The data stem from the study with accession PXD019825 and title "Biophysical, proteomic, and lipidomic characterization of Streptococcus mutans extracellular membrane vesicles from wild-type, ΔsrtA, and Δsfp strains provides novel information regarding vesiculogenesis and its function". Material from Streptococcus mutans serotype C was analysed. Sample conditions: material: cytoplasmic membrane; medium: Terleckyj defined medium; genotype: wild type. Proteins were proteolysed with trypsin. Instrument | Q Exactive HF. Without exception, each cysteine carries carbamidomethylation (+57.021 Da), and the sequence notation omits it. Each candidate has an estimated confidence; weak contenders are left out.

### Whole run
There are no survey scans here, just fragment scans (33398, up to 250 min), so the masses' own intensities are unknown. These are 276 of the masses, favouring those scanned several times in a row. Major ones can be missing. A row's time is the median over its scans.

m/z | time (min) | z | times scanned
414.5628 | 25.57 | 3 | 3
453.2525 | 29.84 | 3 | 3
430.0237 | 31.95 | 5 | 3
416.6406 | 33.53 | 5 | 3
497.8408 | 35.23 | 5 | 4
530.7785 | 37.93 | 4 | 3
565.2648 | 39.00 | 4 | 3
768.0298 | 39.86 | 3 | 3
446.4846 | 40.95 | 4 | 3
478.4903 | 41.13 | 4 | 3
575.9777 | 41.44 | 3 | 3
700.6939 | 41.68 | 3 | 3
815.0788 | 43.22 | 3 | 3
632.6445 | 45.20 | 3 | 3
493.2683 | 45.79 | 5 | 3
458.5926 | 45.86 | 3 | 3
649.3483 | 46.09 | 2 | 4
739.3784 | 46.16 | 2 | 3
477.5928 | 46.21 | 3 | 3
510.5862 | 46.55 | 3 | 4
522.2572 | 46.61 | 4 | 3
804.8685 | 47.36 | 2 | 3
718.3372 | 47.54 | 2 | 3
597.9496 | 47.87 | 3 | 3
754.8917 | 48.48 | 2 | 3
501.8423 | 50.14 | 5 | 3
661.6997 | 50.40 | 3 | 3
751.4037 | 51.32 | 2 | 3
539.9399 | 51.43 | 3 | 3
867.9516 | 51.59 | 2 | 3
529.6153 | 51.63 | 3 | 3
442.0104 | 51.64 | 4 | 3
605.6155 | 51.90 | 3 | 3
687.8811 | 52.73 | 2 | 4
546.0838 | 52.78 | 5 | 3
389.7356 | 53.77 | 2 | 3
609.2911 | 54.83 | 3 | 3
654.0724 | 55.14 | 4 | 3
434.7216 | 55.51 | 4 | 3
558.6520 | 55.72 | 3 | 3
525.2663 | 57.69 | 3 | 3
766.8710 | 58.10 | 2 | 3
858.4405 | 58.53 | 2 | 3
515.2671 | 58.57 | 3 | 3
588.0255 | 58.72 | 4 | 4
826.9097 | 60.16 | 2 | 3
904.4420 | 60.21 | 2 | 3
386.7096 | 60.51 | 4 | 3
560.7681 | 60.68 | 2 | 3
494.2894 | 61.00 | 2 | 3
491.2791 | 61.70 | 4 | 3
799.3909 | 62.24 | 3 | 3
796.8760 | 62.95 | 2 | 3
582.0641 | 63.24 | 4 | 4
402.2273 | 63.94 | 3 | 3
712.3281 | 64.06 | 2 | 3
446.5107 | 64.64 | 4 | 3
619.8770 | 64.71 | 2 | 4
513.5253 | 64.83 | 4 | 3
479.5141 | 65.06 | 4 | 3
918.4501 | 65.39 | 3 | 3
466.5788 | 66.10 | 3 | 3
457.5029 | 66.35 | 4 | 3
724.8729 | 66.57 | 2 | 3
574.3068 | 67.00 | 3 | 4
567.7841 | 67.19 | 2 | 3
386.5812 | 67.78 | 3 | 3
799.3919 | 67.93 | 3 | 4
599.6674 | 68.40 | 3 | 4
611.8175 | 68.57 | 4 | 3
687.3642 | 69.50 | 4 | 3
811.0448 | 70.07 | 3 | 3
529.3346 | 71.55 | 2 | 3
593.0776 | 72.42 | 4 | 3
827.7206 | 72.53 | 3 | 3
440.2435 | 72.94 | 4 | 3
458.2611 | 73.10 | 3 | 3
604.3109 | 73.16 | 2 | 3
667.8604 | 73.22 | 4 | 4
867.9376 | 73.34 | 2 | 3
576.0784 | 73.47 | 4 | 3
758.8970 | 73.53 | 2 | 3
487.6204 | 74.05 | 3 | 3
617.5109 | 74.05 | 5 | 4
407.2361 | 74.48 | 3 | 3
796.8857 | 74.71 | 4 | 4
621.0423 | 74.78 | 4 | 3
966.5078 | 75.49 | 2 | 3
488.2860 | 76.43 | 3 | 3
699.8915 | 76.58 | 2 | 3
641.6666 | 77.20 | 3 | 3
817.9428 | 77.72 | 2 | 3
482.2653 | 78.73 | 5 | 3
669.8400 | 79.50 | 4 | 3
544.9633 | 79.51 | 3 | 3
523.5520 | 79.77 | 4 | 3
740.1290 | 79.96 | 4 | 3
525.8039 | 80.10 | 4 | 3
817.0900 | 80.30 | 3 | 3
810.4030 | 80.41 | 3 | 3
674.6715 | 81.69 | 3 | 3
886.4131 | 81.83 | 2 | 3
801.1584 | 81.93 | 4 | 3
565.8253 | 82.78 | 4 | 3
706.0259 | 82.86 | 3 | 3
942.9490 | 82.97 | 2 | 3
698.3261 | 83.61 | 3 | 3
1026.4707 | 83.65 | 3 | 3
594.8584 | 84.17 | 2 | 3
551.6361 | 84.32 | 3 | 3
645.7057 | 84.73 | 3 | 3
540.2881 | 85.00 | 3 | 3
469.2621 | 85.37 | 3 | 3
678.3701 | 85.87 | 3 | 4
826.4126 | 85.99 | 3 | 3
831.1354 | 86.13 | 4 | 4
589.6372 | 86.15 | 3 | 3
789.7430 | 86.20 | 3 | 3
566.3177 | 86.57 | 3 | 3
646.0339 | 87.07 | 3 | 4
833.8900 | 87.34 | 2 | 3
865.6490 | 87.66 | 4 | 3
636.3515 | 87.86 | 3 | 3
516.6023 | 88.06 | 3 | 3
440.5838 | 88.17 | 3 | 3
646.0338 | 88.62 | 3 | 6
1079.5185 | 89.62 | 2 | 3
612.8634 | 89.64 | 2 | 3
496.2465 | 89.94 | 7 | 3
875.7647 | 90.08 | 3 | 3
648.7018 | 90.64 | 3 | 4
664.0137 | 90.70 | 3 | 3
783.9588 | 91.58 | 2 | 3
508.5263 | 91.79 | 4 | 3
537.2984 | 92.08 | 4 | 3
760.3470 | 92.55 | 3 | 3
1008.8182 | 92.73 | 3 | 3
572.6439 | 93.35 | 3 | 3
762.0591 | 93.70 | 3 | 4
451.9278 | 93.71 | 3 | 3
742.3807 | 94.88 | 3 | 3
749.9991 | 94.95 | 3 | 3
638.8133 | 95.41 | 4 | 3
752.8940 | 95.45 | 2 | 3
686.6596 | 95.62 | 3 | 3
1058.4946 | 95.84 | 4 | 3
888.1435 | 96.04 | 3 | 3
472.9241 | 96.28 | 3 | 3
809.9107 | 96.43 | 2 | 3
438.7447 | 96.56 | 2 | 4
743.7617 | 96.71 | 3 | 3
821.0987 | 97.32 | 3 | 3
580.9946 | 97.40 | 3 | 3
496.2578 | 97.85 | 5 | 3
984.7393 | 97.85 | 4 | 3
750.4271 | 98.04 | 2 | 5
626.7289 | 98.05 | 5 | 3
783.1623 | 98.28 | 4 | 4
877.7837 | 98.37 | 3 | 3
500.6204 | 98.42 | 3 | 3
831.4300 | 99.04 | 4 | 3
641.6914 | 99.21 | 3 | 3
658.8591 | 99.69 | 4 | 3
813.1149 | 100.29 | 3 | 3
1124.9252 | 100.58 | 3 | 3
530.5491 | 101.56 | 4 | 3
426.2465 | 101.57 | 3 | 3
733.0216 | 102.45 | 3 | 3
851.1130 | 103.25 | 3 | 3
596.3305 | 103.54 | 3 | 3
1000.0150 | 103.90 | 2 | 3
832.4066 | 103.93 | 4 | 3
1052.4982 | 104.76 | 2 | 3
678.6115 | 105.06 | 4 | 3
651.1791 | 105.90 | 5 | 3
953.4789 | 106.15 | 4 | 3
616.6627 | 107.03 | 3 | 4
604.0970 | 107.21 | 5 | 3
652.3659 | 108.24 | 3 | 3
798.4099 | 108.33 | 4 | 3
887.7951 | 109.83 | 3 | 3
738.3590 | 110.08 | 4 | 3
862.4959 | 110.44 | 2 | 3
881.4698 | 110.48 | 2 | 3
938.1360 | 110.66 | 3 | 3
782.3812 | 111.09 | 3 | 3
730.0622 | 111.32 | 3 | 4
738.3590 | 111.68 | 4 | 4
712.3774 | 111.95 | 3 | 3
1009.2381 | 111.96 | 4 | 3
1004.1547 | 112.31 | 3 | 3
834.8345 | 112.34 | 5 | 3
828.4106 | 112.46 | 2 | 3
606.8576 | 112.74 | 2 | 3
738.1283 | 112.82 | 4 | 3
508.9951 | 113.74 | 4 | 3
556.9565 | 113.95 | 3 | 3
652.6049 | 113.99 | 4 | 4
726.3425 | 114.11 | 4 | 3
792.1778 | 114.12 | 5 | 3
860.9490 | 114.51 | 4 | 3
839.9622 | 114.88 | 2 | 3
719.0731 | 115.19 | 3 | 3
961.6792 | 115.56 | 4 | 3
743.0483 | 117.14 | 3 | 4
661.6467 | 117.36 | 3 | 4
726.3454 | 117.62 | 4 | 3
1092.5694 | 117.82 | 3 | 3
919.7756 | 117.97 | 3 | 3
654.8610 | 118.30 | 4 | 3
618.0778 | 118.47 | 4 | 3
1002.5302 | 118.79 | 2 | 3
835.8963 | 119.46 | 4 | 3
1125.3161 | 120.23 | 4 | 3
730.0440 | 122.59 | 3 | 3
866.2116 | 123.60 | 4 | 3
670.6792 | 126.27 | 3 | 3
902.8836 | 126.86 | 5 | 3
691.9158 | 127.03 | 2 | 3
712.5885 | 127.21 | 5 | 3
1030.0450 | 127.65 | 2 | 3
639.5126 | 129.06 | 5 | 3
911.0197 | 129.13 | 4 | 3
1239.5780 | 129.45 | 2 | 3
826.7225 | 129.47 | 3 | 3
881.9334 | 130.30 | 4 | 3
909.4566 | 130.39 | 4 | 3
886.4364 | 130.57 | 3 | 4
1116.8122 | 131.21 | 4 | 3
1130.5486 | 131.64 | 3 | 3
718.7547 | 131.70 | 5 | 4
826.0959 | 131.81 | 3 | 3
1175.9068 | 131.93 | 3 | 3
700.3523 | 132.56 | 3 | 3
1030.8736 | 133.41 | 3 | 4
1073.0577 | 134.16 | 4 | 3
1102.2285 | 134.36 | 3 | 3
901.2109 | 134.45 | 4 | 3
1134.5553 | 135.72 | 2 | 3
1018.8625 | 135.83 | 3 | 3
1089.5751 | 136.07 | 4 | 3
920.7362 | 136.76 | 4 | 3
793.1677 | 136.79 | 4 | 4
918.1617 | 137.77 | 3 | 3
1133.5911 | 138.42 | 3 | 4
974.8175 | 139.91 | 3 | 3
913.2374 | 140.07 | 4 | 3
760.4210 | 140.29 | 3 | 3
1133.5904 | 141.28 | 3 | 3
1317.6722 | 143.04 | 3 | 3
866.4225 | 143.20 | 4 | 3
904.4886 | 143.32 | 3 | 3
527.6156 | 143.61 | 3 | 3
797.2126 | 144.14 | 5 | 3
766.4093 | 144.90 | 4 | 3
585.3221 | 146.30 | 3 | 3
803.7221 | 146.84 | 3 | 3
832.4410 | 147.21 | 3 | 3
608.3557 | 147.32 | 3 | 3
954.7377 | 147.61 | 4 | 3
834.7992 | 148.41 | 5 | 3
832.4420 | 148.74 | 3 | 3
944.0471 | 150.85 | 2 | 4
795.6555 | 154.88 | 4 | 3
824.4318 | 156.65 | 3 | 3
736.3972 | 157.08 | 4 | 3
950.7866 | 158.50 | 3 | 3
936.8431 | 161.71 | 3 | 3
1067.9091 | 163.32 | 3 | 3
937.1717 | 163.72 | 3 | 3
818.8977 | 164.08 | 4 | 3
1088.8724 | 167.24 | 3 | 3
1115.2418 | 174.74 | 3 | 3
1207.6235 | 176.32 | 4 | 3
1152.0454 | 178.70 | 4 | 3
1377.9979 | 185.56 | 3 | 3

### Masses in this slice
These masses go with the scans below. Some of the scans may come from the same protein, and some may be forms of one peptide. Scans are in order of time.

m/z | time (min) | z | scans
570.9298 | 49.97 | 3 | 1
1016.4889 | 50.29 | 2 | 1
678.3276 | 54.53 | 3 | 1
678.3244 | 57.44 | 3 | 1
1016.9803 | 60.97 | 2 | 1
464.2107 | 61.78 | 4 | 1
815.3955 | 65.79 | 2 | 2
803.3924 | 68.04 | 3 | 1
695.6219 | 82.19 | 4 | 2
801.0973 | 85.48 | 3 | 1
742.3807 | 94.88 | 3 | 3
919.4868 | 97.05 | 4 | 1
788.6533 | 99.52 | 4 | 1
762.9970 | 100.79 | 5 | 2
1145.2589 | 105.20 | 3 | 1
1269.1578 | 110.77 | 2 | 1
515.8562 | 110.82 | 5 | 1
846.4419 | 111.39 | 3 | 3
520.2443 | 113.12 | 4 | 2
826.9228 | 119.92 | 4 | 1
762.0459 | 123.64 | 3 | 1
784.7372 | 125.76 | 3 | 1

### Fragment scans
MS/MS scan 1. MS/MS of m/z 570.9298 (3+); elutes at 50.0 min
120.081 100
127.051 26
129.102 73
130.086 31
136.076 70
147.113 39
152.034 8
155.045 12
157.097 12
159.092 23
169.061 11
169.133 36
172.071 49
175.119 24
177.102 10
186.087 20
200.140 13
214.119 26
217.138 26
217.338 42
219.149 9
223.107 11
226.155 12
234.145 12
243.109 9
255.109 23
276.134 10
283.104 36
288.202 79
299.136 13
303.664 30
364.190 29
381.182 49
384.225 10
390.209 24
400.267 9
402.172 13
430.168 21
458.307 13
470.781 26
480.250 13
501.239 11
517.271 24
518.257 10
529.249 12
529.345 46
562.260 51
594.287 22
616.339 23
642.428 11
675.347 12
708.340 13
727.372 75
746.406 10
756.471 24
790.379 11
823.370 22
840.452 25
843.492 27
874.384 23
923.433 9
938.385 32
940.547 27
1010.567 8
Best candidate: GNAGFVNLDDNNVM[Oxidation]SK (0.99)
From: Maltose/maltodextrin ABC transporter, sugar-binding protein MalX (malX, Q8DT28)
Annotation: 120.081 [imm(F)] | 129.102 [y1-H2O] | 130.086 [y1-NH3] | 147.113 [y1] | 155.045 [b2-NH3] | 172.071 [b2] | 234.145 [y2] | 243.109 [b3] | 276.134 [internal-AGF] | 283.104 [b4-NH3] | 381.182 [y3] | 430.168 [b5-NH3] | 480.250 [y4] | 529.249 [b6-NH3] | 594.287 [y5] | 708.340 [y6] | 823.370 [y7] | 874.384 [y8-CH4SO] | 938.385 [y8]

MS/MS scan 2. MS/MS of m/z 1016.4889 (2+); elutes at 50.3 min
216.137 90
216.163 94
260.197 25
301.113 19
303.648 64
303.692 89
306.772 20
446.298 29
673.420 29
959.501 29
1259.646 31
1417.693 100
Best candidate: NGEDAKGTNWGNDAGVSVLK (0.90)
From: Maltose/maltodextrin ABC transporter, sugar-binding protein MalX (malX, Q8DT28)
Annotation: 260.197 [y2] | 301.113 [b3] | 446.298 [y4] | 673.420 [y7] | 959.501 [y10] | 1259.646 [y12] | 1417.693 [y14]

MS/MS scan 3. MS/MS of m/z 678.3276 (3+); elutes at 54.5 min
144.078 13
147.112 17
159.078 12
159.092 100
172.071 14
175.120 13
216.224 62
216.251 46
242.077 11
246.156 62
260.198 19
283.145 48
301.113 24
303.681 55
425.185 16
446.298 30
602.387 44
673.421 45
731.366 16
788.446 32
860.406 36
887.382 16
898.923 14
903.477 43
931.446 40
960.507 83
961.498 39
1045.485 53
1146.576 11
Relative to scan 2, this peptide measures about 1.00 Da heavier. Shared peaks include scan 2's b3, y2, y4 and y7. Moved by the same mass: scan 2's y10 to 960.507.
Best candidate: NGEDAKGTNWGN[Deamidated]DAGVSVLK (0.98)
From: Maltose/maltodextrin ABC transporter, sugar-binding protein MalX (malX, Q8DT28)
Annotation: 144.078 [a2] | 147.112 [y1] | 159.092 [imm(W)] | 172.071 [b2] | 260.198 [y2] | 301.113 [b3] | 446.298 [y4] | 602.387 [y6] | 673.421 [y7] | 788.446 [y8] | 887.382 [b9] | 903.477 [y9] | 931.446 [y18(2+)] | 960.507 [y10] | 1146.576 [y11]

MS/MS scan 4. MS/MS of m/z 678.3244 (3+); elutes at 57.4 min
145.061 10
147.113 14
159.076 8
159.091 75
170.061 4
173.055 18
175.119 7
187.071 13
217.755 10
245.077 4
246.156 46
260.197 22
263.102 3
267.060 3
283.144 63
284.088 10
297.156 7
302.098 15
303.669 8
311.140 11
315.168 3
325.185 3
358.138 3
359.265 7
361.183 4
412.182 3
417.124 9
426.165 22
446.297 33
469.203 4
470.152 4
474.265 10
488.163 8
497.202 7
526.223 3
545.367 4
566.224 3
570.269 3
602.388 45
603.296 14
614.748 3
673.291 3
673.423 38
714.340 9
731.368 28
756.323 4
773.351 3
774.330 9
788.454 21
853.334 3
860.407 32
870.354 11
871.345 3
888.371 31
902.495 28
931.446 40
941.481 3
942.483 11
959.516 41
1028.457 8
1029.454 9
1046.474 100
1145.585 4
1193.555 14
The same precursor as scan 3, but 3 min later. A modification may sit on another residue here, which would move the fragments between the two sites. Recurring here: scan 3's y1, y2, y4, y6, y7 and y8.
Best candidate: N[Deamidated]GEDAKGTNWGNDAGVSVLK (0.98)
From: Maltose/maltodextrin ABC transporter, sugar-binding protein MalX (malX, Q8DT28)
Annotation: 145.061 [a2] | 147.113 [y1] | 159.076 [internal-GT] | 159.091 [imm(W)] | 173.055 [b2] | 187.071 [internal-GE] | 245.077 [internal-ED] | 260.197 [y2] | 284.088 [b3-H2O] | 302.098 [b3] | 315.168 [internal-DAK] | 358.138 [internal-GNDA] | 359.265 [y3] | 417.124 [b4] | 446.297 [y4] | 470.152 [b5-H2O] | 488.163 [b5] | 545.367 [y5] | 602.388 [y6] | 614.748 [b12-NH3(2+)] | 673.423 [y7] | 756.323 [b8-H2O] | 774.330 [b8] | 788.454 [y8] | 870.354 [b9-H2O] | 871.345 [b9-NH3] | 888.371 [b9] | 902.495 [y9] | 942.483 [y10-NH3] | 959.516 [y10] | 1145.585 [y11]

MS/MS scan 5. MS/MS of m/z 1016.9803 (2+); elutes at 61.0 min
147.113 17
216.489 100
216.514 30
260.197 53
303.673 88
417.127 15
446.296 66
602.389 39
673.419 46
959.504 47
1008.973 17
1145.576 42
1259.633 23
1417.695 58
The same neutral mass as scan 4, in a different charge state, but 4 min later. The peaks in common include that scan's b4, y1, y2, y4, y6, y7, y10 and y11.
Best candidate: N[Deamidated]GEDAKGTNWGNDAGVSVLK (0.90)
From: Maltose/maltodextrin ABC transporter, sugar-binding protein MalX (malX, Q8DT28)
Annotation: 147.113 [y1] | 260.197 [y2] | 417.127 [b4] | 446.296 [y4] | 602.389 [y6] | 673.419 [y7] | 959.504 [y10] | 1145.576 [y11] | 1259.633 [y12] | 1417.695 [y14]

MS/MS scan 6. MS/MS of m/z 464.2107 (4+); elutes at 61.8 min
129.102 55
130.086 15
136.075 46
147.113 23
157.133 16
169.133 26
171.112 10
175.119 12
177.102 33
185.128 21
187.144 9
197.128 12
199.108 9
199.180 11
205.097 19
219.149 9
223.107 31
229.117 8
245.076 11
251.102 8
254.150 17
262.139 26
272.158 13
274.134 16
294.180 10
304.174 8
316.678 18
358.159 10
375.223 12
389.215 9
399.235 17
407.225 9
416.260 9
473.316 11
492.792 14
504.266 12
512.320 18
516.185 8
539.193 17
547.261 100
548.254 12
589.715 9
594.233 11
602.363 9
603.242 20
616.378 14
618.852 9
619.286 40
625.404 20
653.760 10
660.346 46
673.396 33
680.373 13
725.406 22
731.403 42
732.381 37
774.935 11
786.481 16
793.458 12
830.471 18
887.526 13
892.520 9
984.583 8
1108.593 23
Best candidate: LASYLTSAESQENQFK and a calcium ion in place of two protons (+37.947 Da), position not fixed by the fragments (0.40)
From: Maltose/maltodextrin ABC transporter, sugar-binding protein MalX (malX, Q8DT28), if the peptide is right
Annotation: 129.102 [y1-H2O] | 130.086 [y1-NH3] | 136.075 [imm(Y)] | 147.113 [y1] | 157.133 [a2] | 185.128 [b2] | 254.150 [b3-H2O] | 272.158 [b3] | 294.180 [y2] | 594.233 [y10-H2O(2+)] | 603.242 [y10(2+)] | 653.760 [y11(2+)]

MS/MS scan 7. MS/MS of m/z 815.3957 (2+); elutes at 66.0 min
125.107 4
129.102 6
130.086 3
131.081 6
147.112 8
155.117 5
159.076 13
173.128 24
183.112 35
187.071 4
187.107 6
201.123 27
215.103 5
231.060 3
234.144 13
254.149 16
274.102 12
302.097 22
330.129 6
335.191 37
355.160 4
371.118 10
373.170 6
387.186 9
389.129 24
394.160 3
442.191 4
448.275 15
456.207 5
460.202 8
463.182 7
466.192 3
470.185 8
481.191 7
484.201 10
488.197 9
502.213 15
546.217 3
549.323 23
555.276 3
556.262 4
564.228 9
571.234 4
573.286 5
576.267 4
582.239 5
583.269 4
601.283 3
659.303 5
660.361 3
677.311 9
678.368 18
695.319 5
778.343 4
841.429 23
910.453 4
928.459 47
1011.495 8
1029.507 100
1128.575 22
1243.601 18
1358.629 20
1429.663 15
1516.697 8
Best candidate: LSADDVTSYETITSK (0.99)
From: Maltose/maltodextrin ABC transporter, sugar-binding protein MalX (malX, Q8DT28)
Annotation: 129.102 [y1-H2O] | 130.086 [y1-NH3] | 131.081 [internal-SA-CO] | 147.112 [y1] | 159.076 [internal-SA] | 173.128 [a2] | 183.112 [b2-H2O] | 187.071 [internal-AD] | 187.107 [internal-DV-CO] | 201.123 [b2] | 215.103 [internal-DV] | 231.060 [internal-DD] | 234.144 [y2] | 254.149 [b3-H2O] | 274.102 [internal-SAD] | 302.097 [internal-ADD] | 330.129 [internal-DDV] | 335.191 [y3] | 387.186 [b4] | 389.129 [internal-SADD] | 394.160 [internal-YET] | 448.275 [y4] | 481.191 [internal-TSYE] | 484.201 [b5-H2O] | 502.213 [b5] | 549.323 [y5] | 573.286 [a6] | 583.269 [b6-H2O] | 601.283 [b6] | 678.368 [y6] | 841.429 [y7] | 910.453 [y8-H2O] | 928.459 [y8] | 1011.495 [y9-H2O] | 1029.507 [y9] | 1128.575 [y10] | 1243.601 [y11] | 1358.629 [y12] | 1429.663 [y13] | 1516.697 [y14]

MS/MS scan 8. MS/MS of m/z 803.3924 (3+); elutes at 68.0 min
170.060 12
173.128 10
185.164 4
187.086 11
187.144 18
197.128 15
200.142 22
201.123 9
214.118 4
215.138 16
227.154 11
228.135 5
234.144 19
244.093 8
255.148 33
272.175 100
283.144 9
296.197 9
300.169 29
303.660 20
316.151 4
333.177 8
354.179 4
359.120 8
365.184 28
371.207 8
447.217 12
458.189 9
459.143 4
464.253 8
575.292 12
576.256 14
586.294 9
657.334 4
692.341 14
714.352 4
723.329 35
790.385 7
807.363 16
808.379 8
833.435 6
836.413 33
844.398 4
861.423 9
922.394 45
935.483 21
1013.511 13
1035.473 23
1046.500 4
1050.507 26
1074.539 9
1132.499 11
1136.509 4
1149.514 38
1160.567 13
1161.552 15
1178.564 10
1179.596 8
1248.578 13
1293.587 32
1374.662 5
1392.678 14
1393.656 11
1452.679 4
Best candidate: WIASQKGNAGFVNLDDNNVMSK (0.99)
From: Maltose/maltodextrin ABC transporter, sugar-binding protein MalX (malX, Q8DT28)
Annotation: 214.118 [internal-VN] | 228.135 [internal-NL] | 234.144 [y2] | 272.175 [a2] | 300.169 [b2] | 365.184 [y3] | 371.207 [b3] | 458.189 [internal-NLDD] | 459.143 [internal-DDNN] | 464.253 [y4] | 586.294 [b5] | 692.341 [y6] | 807.363 [y7] | 922.394 [y8] | 1013.511 [b10] | 1035.473 [y9] | 1046.500 [y20-NH3(2+)] | 1132.499 [y10-NH3] | 1149.514 [y10] | 1160.567 [b11] | 1248.578 [y11] | 1452.679 [y13]

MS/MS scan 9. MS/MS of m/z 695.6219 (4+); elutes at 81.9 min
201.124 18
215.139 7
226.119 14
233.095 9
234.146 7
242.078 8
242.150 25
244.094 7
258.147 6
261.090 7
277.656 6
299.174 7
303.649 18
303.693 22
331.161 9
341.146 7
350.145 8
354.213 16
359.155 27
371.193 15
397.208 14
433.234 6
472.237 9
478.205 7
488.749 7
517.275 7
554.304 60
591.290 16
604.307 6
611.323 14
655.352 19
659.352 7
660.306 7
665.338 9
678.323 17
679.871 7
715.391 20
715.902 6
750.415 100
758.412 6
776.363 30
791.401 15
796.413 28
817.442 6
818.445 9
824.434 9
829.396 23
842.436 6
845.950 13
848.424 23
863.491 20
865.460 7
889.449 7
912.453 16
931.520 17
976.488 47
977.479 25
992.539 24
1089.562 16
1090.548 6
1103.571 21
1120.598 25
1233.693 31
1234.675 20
Best candidate: SLPHDQLGQLVDSGVIQEIPQKYSK (0.99)
From: Maltose/maltodextrin ABC transporter, sugar-binding protein MalX (malX, Q8DT28)
Annotation: 201.124 [b2] | 226.119 [internal-PQ] | 234.146 [y2] | 242.150 [internal-QL] | 244.094 [internal-DQ] | 350.145 [internal-PHD] | 354.213 [internal-PQK] | 359.155 [internal-VDSG] | 371.193 [internal-IQE] | 397.208 [y3] | 478.205 [internal-PHDQ] | 488.749 [b9(2+)] | 517.275 [internal-PQKY] | 591.290 [internal-PHDQL] | 604.307 [internal-PQKYS] | 660.306 [b6-H2O] | 678.323 [b6] | 750.415 [y6] | 791.401 [b7] | 796.413 [y14(2+)] | 845.950 [y15(2+)] | 848.424 [b8] | 863.491 [y7] | 976.488 [b9] | 992.539 [y8] | 1089.562 [b10] | 1103.571 [y9-NH3] | 1120.598 [y9] | 1233.693 [y10]

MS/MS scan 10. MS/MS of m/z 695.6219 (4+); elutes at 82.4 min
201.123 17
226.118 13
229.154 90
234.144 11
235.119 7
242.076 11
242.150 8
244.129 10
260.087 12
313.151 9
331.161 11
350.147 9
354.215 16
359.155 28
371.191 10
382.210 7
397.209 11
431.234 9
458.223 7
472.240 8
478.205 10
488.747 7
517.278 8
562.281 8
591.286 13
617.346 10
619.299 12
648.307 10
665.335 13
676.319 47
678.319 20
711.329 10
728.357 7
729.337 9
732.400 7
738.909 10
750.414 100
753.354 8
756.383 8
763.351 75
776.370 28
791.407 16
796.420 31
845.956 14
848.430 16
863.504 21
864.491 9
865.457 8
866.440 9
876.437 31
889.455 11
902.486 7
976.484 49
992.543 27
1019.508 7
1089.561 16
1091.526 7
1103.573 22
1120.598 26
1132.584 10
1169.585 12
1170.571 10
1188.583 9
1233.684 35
Same precursor as scan 9. Recurring here: scan 9's y3, y6, y7, y8, y9, y10, y14(2+) and y15(2+).
Best candidate: SLPHDQLGQLVDSGVIQEIPQKYSK (0.99)
From: Maltose/maltodextrin ABC transporter, sugar-binding protein MalX (malX, Q8DT28)
Annotation: 201.123 [b2] | 226.118 [internal-PQ] | 234.144 [y2] | 235.119 [internal-PH] | 242.076 [internal-DSG-H2O] | 242.150 [internal-QL] | 244.129 [internal-SGV] | 260.087 [internal-DSG] | 350.147 [internal-PHD] | 354.215 [internal-PQK] | 359.155 [internal-VDSG] | 371.191 [internal-IQE] | 397.209 [y3] | 478.205 [internal-PHDQ] | 488.747 [b9(2+)] | 517.278 [internal-PQKY] | 591.286 [internal-PHDQL] | 617.346 [y10(2+)] | 648.307 [internal-PHDQLG] | 678.319 [b6] | 732.400 [y6-H2O] | 738.909 [y13(2+)] | 750.414 [y6] | 791.407 [b7] | 796.420 [y14(2+)] | 845.956 [y15(2+)] | 848.430 [b8] | 863.504 [y7] | 902.486 [y16(2+)] | 976.484 [b9] | 992.543 [y8] | 1089.561 [b10] | 1103.573 [y9-NH3] | 1120.598 [y9] | 1233.684 [y10]

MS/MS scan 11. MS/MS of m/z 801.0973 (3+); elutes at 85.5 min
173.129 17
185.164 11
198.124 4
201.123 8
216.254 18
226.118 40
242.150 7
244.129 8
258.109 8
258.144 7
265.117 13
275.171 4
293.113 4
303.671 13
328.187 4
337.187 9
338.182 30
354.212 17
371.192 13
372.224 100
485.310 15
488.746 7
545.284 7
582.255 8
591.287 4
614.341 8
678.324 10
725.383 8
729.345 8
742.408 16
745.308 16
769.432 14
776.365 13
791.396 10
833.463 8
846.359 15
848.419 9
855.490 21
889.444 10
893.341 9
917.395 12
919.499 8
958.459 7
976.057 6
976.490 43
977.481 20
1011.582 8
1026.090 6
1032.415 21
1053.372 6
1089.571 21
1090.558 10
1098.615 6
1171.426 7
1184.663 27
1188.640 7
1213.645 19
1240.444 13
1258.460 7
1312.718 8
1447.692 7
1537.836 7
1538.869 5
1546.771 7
Compared with scan 9, this peptide measures about 378.19 Da lighter. Shared peaks include scan 9's b2, b6, b7, b8, b9, b9(2+) and b10. Moved by the same mass: scan 9's y6 to 372.224 (y3 here), y7 to 485.310 (y4 here), y8 to 614.341 (y5 here), y9 to 742.408 (y6 here), y10 to 855.490 (y7 here).
Best candidate: SLPHDQLGQLVDSGVIQEIPQK (0.99)
From: Maltose/maltodextrin ABC transporter, sugar-binding protein MalX (malX, Q8DT28)
Annotation: 173.129 [a2] | 198.124 [internal-PQ-CO] | 201.123 [b2] | 226.118 [internal-PQ] | 242.150 [internal-QL] | 244.129 [internal-SGV] | 258.109 [internal-QE] | 258.144 [y2-NH3] | 275.171 [y2] | 328.187 [internal-LVD] | 354.212 [y3-H2O] | 371.192 [internal-IQE] | 372.224 [y3] | 485.310 [y4] | 488.746 [b9(2+)] | 545.284 [b10(2+)] | 591.287 [internal-PHDQL] | 614.341 [y5] | 678.324 [b6] | 725.383 [y6-NH3] | 742.408 [y6] | 791.396 [b7] | 848.419 [b8] | 855.490 [y7] | 958.459 [b9-H2O] | 976.490 [b9] | 1011.582 [y9] | 1089.571 [b10] | 1098.615 [y10] | 1188.640 [b11] | 1213.645 [y11] | 1312.718 [y12] | 1447.692 [b14] | 1546.771 [b15]

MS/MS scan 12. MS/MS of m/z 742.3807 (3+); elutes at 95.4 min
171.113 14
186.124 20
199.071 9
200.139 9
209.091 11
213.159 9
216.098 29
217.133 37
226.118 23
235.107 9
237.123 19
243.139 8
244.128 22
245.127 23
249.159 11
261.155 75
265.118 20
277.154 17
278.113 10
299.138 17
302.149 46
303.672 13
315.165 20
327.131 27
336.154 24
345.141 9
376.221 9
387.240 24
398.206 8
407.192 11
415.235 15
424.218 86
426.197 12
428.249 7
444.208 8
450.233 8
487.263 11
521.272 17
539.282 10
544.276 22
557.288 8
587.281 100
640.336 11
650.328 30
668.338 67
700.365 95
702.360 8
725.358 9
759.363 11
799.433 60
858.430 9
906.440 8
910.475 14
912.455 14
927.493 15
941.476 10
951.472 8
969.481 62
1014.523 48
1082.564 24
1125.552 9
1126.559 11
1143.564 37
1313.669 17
Best candidate: GKTYAFPFGIESQVLYYNK (0.99)
From: Maltose/maltodextrin ABC transporter, sugar-binding protein MalX (malX, Q8DT28)
Annotation: 171.113 [internal-GI] | 186.124 [b2] | 213.159 [internal-VL] | 216.098 [internal-SQ] | 217.133 [internal-FP-CO] | 235.107 [internal-YA] | 237.123 [internal-TY-CO] | 244.128 [y2-NH3] | 245.127 [internal-FP] | 249.159 [internal-LY-CO] | 261.155 [y2] | 265.118 [internal-TY] | 277.154 [internal-LY] | 278.113 [internal-YN] | 299.138 [internal-YY-CO] | 302.149 [internal-PFG] | 315.165 [internal-SQV] | 327.131 [internal-YY] | 336.154 [internal-TYA] | 345.141 [internal-ESQ] | 376.221 [internal-VLY] | 407.192 [y3-NH3] | 415.235 [internal-PFGI] | 424.218 [y3] | 428.249 [internal-SQVL] | 444.208 [internal-ESQV] | 450.233 [b4] | 521.272 [b5] | 539.282 [internal-VLYY] | 544.276 [internal-PFGIE] | 587.281 [y4] | 650.328 [b6-H2O] | 668.338 [b6] | 700.365 [y5] | 799.433 [y6] | 912.455 [b8] | 927.493 [y7] | 951.472 [b9-H2O] | 969.481 [b9] | 1014.523 [y8] | 1082.564 [b10] | 1125.552 [y9-H2O] | 1126.559 [y9-H2O isotope] | 1143.564 [y9] | 1313.669 [y11]

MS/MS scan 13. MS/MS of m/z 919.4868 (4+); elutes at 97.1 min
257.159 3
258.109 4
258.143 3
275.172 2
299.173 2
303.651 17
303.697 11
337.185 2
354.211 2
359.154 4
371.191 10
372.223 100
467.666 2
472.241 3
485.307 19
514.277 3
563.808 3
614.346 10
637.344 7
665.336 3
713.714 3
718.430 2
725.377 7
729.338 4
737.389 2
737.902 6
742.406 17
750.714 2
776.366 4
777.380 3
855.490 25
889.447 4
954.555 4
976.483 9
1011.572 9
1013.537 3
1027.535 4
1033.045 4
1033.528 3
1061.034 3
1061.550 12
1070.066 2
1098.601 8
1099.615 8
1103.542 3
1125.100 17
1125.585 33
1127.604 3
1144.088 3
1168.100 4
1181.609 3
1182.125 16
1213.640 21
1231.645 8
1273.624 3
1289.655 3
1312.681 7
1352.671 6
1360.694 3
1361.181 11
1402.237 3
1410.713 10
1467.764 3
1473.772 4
Against scan 11, this peptide measures about 1273.65 Da heavier. Shared peaks include that scan's y2, y3, y5, y6, y7, y9, y10 and y11. Shifted by that mass, divided by the ion's charge: that scan's b9(2+) to 1125.585 (b21(2+) here), b10(2+) to 1182.125 (b22(2+) here).
Best candidate: IKKDPSTAADVFSLPHDQ[Deamidated]LGQLVDSGVIQEIPQK (0.90)
From: Maltose/maltodextrin ABC transporter, sugar-binding protein MalX (malX, Q8DT28)
Annotation: 257.159 [y2-H2O] | 258.109 [internal-QE] | 258.143 [y2-NH3] | 275.172 [y2] | 354.211 [y3-H2O] | 359.154 [internal-TAAD] | 371.191 [internal-IQE] | 372.223 [y3] | 485.307 [b4] | 514.277 [b10(2+)] | 563.808 [b11(2+)] | 614.346 [y5] | 637.344 [b12(2+)] | 725.377 [y6-NH3] | 737.389 [b14(2+)] | 742.406 [y6] | 750.714 [b21(3+)] | 855.490 [y7] | 954.555 [y8] | 976.483 [b18(2+)] | 1011.572 [y9] | 1027.535 [b10] | 1033.045 [b19(2+)] | 1061.550 [b20(2+)] | 1098.601 [y10] | 1125.585 [b21(2+)] | 1182.125 [b22(2+)] | 1213.640 [y11] | 1231.645 [b23(2+)] | 1352.671 [b26-NH3(2+)] | 1360.694 [b13] | 1361.181 [b26(2+)] | 1402.237 [b27-NH3(2+)] | 1410.713 [b27(2+)] | 1473.772 [b14]

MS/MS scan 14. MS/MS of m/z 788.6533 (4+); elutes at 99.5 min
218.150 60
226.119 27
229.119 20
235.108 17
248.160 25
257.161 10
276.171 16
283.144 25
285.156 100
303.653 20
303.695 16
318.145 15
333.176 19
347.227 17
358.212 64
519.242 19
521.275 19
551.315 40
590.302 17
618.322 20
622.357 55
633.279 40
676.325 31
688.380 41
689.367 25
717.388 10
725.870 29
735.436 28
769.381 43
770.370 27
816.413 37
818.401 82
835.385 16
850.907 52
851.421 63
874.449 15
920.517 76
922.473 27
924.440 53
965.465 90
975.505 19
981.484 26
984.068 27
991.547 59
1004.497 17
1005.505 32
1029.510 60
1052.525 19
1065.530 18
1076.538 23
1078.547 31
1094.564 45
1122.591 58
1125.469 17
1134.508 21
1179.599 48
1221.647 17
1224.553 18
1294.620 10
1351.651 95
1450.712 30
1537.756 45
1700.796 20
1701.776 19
Best candidate: FKQVNAYATAPLFYSVGDTLFGKNGEDAK (0.90)
From: Maltose/maltodextrin ABC transporter, sugar-binding protein MalX (malX, Q8DT28)
Annotation: 218.150 [y2] | 235.108 [internal-AY] | 257.161 [internal-KQ] | 276.171 [b2] | 333.176 [y3] | 358.212 [internal-PLF] | 519.242 [y5] | 521.275 [internal-PLFY] | 590.302 [y11(2+)] | 633.279 [y6] | 676.325 [y13(2+)] | 688.380 [b6] | 717.388 [b13-H2O(2+)] | 725.870 [y14(2+)] | 769.381 [y15(2+)] | 818.401 [y8] | 850.907 [y16(2+)] | 851.421 [b15(2+)] | 922.473 [b8] | 924.440 [y17(2+)] | 965.465 [y9] | 1005.505 [b9-H2O] | 1029.510 [y19(2+)] | 1076.538 [b10-H2O] | 1078.547 [y10] | 1094.564 [b10] | 1179.599 [y11] | 1294.620 [y12] | 1351.651 [y13] | 1450.712 [y14] | 1537.756 [y15] | 1700.796 [y16]
Probable second peptide in the scan: NAVVDGDVDNGSVMAGQIAGFVTK, 3+, precursor 788.72. Ions: 248.160 [y2] | 285.156 [b3] | 347.227 [y3] | 551.315 [y5] | 622.357 [y6] | 735.436 [y7] | 770.370 [b8] | 920.517 [y9] | 1122.591 [y11]

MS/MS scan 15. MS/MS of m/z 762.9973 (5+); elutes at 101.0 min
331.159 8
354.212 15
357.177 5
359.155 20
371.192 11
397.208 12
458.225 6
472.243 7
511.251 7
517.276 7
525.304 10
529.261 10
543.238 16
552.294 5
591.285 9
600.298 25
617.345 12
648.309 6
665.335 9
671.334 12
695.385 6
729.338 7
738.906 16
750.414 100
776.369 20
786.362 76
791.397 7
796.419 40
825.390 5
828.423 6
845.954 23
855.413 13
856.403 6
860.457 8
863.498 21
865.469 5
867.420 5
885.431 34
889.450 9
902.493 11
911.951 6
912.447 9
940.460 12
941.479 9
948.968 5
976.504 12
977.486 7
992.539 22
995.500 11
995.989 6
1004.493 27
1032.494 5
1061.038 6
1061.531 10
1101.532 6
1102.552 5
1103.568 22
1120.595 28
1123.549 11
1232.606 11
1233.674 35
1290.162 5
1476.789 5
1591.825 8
Compared with scan 9, this peptide measures about 1031.49 Da heavier. Shared peaks include that scan's y3, y6, y7, y8, y9, y10, y14(2+) and y15(2+). Shifted by that mass, divided by the ion's charge: scan 9's b2 to 1232.606 (b12 here), b9(2+) to 1004.493 (b19(2+) here).
Best candidate: KDPSTAADVFSLPHDQLGQLVDSGVIQEIPQKYSK (0.99)
From: Maltose/maltodextrin ABC transporter, sugar-binding protein MalX (malX, Q8DT28)
Annotation: 331.159 [internal-STAA] | 354.212 [internal-PQK] | 357.177 [internal-DQL] | 359.155 [internal-TAAD] | 371.192 [internal-IQE] | 397.208 [y3] | 511.251 [b5-H2O] | 517.276 [internal-PQKY] | 525.304 [y4] | 529.261 [b5] | 543.238 [internal-PSTAAD] | 552.294 [y9-NH3(2+)] | 591.285 [internal-PHDQL] | 600.298 [b6] | 617.345 [y10(2+)] | 648.309 [internal-PHDQLG] | 665.335 [b13(2+)] | 671.334 [b7] | 695.385 [y12(2+)] | 738.906 [y13(2+)] | 750.414 [y6] | 786.362 [b8] | 796.419 [y14(2+)] | 845.954 [y15(2+)] | 855.413 [b16(2+)] | 860.457 [y23(3+)] | 863.498 [y7] | 867.420 [b9-H2O] | 885.431 [b9] | 902.493 [y16(2+)] | 911.951 [b17(2+)] | 912.447 [b17(2+) isotope] | 940.460 [b18(2+)] | 992.539 [y8] | 995.989 [b19-NH3(2+)] | 1004.493 [b19(2+)] | 1032.494 [b10] | 1061.038 [b20(2+)] | 1061.531 [b20(2+) isotope] | 1101.532 [b11-H2O] | 1103.568 [y9-NH3] | 1120.595 [y9] | 1232.606 [b12] | 1233.674 [y10] | 1290.162 [y23(2+)] | 1476.789 [y13] | 1591.825 [y14]

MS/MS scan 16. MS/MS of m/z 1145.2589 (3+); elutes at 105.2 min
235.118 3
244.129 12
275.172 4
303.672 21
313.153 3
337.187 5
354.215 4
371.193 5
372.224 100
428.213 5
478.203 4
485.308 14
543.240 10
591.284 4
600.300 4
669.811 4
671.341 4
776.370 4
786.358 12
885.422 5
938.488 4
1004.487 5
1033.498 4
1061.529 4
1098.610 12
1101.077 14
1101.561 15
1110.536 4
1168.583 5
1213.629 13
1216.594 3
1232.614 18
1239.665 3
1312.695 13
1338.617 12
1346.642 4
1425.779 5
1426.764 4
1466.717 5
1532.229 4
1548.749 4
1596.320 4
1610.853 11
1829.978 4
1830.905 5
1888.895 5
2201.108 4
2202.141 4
Best candidate: KDPSTAADVFSLPHDQLGQLVDSGVIQEIPQK via the M+1 peak (0.75); KDPSTAADVFSLPHDQ[Deamidated]LGQLVDSGVIQEIPQK (0.10)
Either deamidation, or the instrument picked a heavier isotope.
From: Maltose/maltodextrin ABC transporter, sugar-binding protein MalX (malX, Q8DT28)
Annotation, assuming the first: 235.118 [internal-PH] | 244.129 [b2] | 275.172 [y2] | 371.193 [internal-IQE] | 372.224 [y3] | 428.213 [b4] | 478.203 [internal-PHDQ] | 485.308 [y4] | 543.240 [internal-PSTAAD] | 591.284 [internal-PHDQL] | 600.300 [b6] | 671.341 [b7] | 786.358 [b8] | 885.422 [b9] | 1004.487 [b19(2+)] | 1098.610 [y10] | 1101.077 [y20(2+)] | 1101.561 [b21-H2O(2+)] | 1213.629 [y11] | 1232.614 [b12] | 1312.695 [y12] | 1425.779 [y13] | 1466.717 [b14] | 1610.853 [y15] | 2202.141 [b21-H2O]

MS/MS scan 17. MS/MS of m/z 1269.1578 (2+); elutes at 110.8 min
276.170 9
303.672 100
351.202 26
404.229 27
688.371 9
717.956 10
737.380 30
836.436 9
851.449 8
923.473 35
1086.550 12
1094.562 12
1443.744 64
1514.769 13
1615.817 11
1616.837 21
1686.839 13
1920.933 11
Against scan 14, the neutral mass is about 614.28 Da lighter. Recurring here: scan 14's b2, b6 and b10. Shifted by that mass: that scan's y13 to 737.380 (y7 here), y14 to 836.436 (y8 here), y15 to 923.473 (y9 here).
Best candidate: FKQVNAYATAPLFYSVGDTLFGK (0.99)
From: Maltose/maltodextrin ABC transporter, sugar-binding protein MalX (malX, Q8DT28)
Annotation: 276.170 [b2] | 351.202 [y3] | 404.229 [b3] | 688.371 [b6] | 737.380 [y7] | 836.436 [y8] | 851.449 [b7] | 923.473 [y9] | 1086.550 [y10] | 1094.562 [b10] | 1443.744 [y13] | 1514.769 [y14] | 1615.817 [y15]

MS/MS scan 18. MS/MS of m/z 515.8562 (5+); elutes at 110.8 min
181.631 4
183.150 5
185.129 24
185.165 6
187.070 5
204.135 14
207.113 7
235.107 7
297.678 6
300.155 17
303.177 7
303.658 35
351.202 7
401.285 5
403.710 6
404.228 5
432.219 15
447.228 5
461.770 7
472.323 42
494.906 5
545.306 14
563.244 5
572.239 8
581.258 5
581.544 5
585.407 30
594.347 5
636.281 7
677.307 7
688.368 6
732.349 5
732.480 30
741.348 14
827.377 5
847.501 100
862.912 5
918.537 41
Best candidate: FKQVNAYATAPLFYSVGDTLFGK with a calcium ion in place of two protons (+37.947 Da); the site is not settled (0.40)
From: Maltose/maltodextrin ABC transporter, sugar-binding protein MalX (malX, Q8DT28), if the peptide is right
Annotation: 204.135 [y2] | 351.202 [y3] | 404.228 [b3] | 636.281 [y11(2+)] | 688.368 [b6] | 732.349 [y13-H2O(2+)] | 741.348 [y13(2+)] | 862.912 [y16(2+)]

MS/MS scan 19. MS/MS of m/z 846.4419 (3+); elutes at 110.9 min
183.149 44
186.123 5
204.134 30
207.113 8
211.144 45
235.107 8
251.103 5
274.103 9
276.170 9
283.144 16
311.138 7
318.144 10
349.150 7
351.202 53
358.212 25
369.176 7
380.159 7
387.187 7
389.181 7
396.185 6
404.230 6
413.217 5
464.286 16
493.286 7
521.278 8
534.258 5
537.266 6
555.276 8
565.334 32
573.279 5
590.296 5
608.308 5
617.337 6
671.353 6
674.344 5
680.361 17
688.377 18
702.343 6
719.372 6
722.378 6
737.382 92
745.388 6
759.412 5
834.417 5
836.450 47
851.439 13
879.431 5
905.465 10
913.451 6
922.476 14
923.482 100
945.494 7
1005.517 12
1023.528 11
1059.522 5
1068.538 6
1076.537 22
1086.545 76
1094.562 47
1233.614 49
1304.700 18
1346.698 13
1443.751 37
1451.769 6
Same neutral mass as scan 17, in a different charge state and at about the same time. The peaks in common include scan 17's b7, b10, y3, y7, y8, y9, y10 and y13.
Best candidate: FKQVNAYATAPLFYSVGDTLFGK (0.99)
From: Maltose/maltodextrin ABC transporter, sugar-binding protein MalX (malX, Q8DT28)
Annotation: 183.149 [internal-PL-CO] | 186.123 [y2-H2O] | 204.134 [y2] | 207.113 [internal-AY-CO] | 211.144 [internal-PL] | 235.107 [internal-AY] | 251.103 [internal-YS] | 274.103 [internal-GDT] | 276.170 [b2] | 283.144 [internal-FY-CO] | 311.138 [internal-FY] | 349.150 [internal-NAY] | 351.202 [y3] | 358.212 [internal-PLF] | 387.187 [internal-GDTL] | 404.230 [b3] | 413.217 [internal-QVNA] | 464.286 [y4] | 521.278 [internal-PLFY] | 565.334 [y5] | 608.308 [y11-H2O(2+)] | 617.337 [b5] | 671.353 [b6-NH3] | 680.361 [y6] | 688.377 [b6] | 719.372 [y7-H2O] | 722.378 [y13(2+)] | 737.382 [y7] | 834.417 [b7-NH3] | 836.450 [y8] | 851.439 [b7] | 922.476 [b8] | 923.482 [y9] | 1005.517 [b9-H2O] | 1023.528 [b9] | 1068.538 [y10-H2O] | 1086.545 [y10] | 1094.562 [b10] | 1233.614 [y11] | 1304.700 [b12] | 1346.698 [y12] | 1443.751 [y13] | 1451.769 [b13]

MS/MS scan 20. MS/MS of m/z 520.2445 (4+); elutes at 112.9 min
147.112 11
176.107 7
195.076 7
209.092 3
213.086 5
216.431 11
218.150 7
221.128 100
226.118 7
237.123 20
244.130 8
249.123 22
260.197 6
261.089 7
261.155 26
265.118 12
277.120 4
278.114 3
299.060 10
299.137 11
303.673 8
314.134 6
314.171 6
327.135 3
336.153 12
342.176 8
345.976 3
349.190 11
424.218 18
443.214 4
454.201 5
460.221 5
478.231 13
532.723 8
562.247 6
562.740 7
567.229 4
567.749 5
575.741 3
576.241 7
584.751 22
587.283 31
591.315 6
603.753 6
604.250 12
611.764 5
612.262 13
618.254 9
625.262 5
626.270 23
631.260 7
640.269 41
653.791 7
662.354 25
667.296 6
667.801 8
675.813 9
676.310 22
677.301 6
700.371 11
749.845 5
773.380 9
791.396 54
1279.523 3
Relative to scan 12, the neutral mass is about 147.17 Da lighter. Shared peaks include scan 12's y2, y3, y4 and y5.
Best candidate: TYAFPFGIESQVLYYNK + a calcium ion in place of two protons (+37.947 Da) (site open) (0.90)
From: Maltose/maltodextrin ABC transporter, sugar-binding protein MalX (malX, Q8DT28)
Annotation: 147.112 [y1] | 237.123 [a2] | 244.130 [y2-NH3] | 261.155 [y2] | 265.118 [b2] | 336.153 [b3] | 342.176 [y5-NH3(2+)] | 424.218 [y3] | 587.283 [y4] | 667.296 [y11-H2O(2+)] | 667.801 [y11-NH3(2+)] | 676.310 [y11(2+)] | 700.371 [y5] | 749.845 [y12(2+)] | 1279.523 [b11]

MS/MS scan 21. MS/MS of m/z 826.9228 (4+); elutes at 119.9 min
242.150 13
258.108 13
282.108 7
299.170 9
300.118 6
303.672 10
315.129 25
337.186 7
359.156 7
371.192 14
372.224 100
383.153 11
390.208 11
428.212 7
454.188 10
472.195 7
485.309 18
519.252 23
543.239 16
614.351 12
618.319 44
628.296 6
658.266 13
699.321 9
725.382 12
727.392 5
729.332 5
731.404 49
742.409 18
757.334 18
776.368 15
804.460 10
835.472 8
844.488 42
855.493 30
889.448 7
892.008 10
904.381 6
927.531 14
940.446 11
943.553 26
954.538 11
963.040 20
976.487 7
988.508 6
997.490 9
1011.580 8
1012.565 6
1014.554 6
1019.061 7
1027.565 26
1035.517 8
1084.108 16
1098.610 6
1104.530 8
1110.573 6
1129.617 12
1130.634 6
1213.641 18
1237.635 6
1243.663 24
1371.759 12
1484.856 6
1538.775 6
Compared with scan 11, this peptide measures about 903.39 Da heavier. The peaks in common include that scan's y3, y4, y5, y6, y7, y9, y10 and y11. Shifted by that mass, divided by the ion's charge: scan 11's b2 to 1104.530 (b11 here), b9(2+) to 940.446 (b18(2+) here).
Best candidate: DPSTAADVFSLPHDQLGQLVDSGVIQEIPQK (0.99)
From: Maltose/maltodextrin ABC transporter, sugar-binding protein MalX (malX, Q8DT28)
Annotation: 258.108 [internal-AAD] | 282.108 [b3-H2O] | 299.170 [internal-QLG] | 300.118 [b3] | 359.156 [internal-TAAD] | 371.192 [internal-IQE] | 372.224 [y3] | 383.153 [b4-H2O] | 454.188 [b5-H2O] | 485.309 [y4] | 543.239 [b6] | 614.351 [y5] | 658.266 [b7] | 725.382 [y6-NH3] | 742.409 [y6] | 757.334 [b8] | 855.493 [y7] | 940.446 [b18(2+)] | 1011.580 [y9] | 1098.610 [y10] | 1104.530 [b11] | 1213.641 [y11]
Probable second peptide in the scan: GEQLEAAINALKNGEVLLVENTR, 3+, precursor 827.78. Ions: 315.129 [b3] | 390.208 [y3] | 428.212 [b4] | 519.252 [y4] | 618.319 [y5] | 628.296 [b6] | 731.404 [y6] | 844.488 [y7] | 943.553 [y8] | 997.490 [b10] | 1110.573 [b11] | 1129.617 [y10] | 1243.663 [y11] | 1371.759 [y12] | 1538.775 [b15]

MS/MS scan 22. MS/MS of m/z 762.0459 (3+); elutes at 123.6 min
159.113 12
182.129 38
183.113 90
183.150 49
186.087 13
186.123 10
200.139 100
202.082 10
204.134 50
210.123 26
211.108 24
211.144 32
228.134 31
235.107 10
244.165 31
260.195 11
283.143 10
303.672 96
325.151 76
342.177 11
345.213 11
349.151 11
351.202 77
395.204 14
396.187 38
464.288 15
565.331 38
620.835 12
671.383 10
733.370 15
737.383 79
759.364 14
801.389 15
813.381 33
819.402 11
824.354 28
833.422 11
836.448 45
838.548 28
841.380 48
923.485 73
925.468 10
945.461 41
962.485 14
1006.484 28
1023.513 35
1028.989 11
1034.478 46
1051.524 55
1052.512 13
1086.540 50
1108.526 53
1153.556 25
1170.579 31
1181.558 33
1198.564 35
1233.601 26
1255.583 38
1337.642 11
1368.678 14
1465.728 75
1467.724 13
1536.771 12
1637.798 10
Best candidate: no peptide assigned

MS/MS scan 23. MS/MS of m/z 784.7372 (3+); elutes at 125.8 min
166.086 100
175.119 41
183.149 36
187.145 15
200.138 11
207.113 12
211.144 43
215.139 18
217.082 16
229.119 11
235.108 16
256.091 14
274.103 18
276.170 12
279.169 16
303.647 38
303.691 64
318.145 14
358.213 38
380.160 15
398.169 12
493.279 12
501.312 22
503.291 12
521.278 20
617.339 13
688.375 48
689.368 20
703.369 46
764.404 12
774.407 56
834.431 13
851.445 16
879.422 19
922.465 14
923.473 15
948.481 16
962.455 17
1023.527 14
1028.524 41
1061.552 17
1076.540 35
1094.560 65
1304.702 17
Against scan 17, the neutral mass is about 185.11 Da lighter. The peaks in common include that scan's b2, b6, b7 and b10. Moved by the same mass: scan 17's y3 to 166.086 (y1 here).
Best candidate: FKQVNAYATAPLFYSVGDTLF (0.99)
From: Maltose/maltodextrin ABC transporter, sugar-binding protein MalX (malX, Q8DT28)
Annotation: 166.086 [y1] | 256.091 [internal-GDT-H2O] | 274.103 [internal-GDT] | 276.170 [b2] | 279.169 [y2] | 358.213 [internal-PLF] | 380.160 [internal-FYS-H2O] | 398.169 [internal-FYS] | 503.291 [b4] | 521.278 [internal-PLFY] | 617.339 [b5] | 688.375 [b6] | 851.445 [b7] | 922.465 [b8] | 923.473 [b8 isotope] | 1023.527 [b9] | 1028.524 [b19-H2O(2+)] | 1076.540 [b10-H2O] | 1094.560 [b10] | 1304.702 [b12]

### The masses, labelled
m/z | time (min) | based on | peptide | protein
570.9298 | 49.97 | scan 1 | GNAGFVNLDDNNVM[Oxidation]SK | malX
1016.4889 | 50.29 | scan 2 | NGEDAKGTNWGNDAGVSVLK | malX
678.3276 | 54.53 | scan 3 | NGEDAKGTNWGN[Deamidated]DAGVSVLK | malX
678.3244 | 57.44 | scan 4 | N[Deamidated]GEDAKGTNWGNDAGVSVLK | malX
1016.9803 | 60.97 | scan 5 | N[Deamidated]GEDAKGTNWGNDAGVSVLK | malX
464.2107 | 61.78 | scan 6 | LASYLTSAESQENQFK, carrying a calcium ion in place of two protons (+37.947 Da) at an undetermined site (only a guess) | malX, if the peptide is right
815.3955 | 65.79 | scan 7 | LSADDVTSYETITSK | malX
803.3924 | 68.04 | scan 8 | WIASQKGNAGFVNLDDNNVMSK | malX
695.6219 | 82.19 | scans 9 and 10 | SLPHDQLGQLVDSGVIQEIPQKYSK | malX
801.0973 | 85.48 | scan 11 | SLPHDQLGQLVDSGVIQEIPQK | malX
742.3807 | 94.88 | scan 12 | GKTYAFPFGIESQVLYYNK | malX
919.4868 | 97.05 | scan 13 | IKKDPSTAADVFSLPHDQ[Deamidated]LGQLVDSGVIQEIPQK | malX
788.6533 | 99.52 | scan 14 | FKQVNAYATAPLFYSVGDTLFGKNGEDAK | malX
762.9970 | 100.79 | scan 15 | KDPSTAADVFSLPHDQLGQLVDSGVIQEIPQKYSK | malX
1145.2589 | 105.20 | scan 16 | KDPSTAADVFSLPHDQLGQLVDSGVIQEIPQK via the M+1 peak (uncertain) | malX
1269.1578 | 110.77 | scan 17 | FKQVNAYATAPLFYSVGDTLFGK | malX
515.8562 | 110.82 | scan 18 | FKQVNAYATAPLFYSVGDTLFGK and a calcium ion in place of two protons (+37.947 Da), position not fixed by the fragments (only a guess) | malX, if the peptide is right
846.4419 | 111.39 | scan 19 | FKQVNAYATAPLFYSVGDTLFGK | malX
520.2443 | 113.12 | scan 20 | TYAFPFGIESQVLYYNK and a calcium ion in place of two protons (+37.947 Da), position not fixed by the fragments | malX
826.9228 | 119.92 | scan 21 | DPSTAADVFSLPHDQLGQLVDSGVIQEIPQK | malX
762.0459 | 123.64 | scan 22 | unassigned | -
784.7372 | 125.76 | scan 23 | FKQVNAYATAPLFYSVGDTLF | malX

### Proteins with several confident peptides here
- Scans 1, 2, 3, 4, 5, 7, 8, 9, 10, 11, 12, 13, 14, 15, 16, 17, 19, 20, 21 and 23: 15 peptides of Maltose/maltodextrin ABC transporter, sugar-binding protein MalX (malX, Q8DT28). These scans cover residues 80-116, 134-152, 155-169 and 176-240 of its 415 residues. Scans 6 and 18 may belong here too.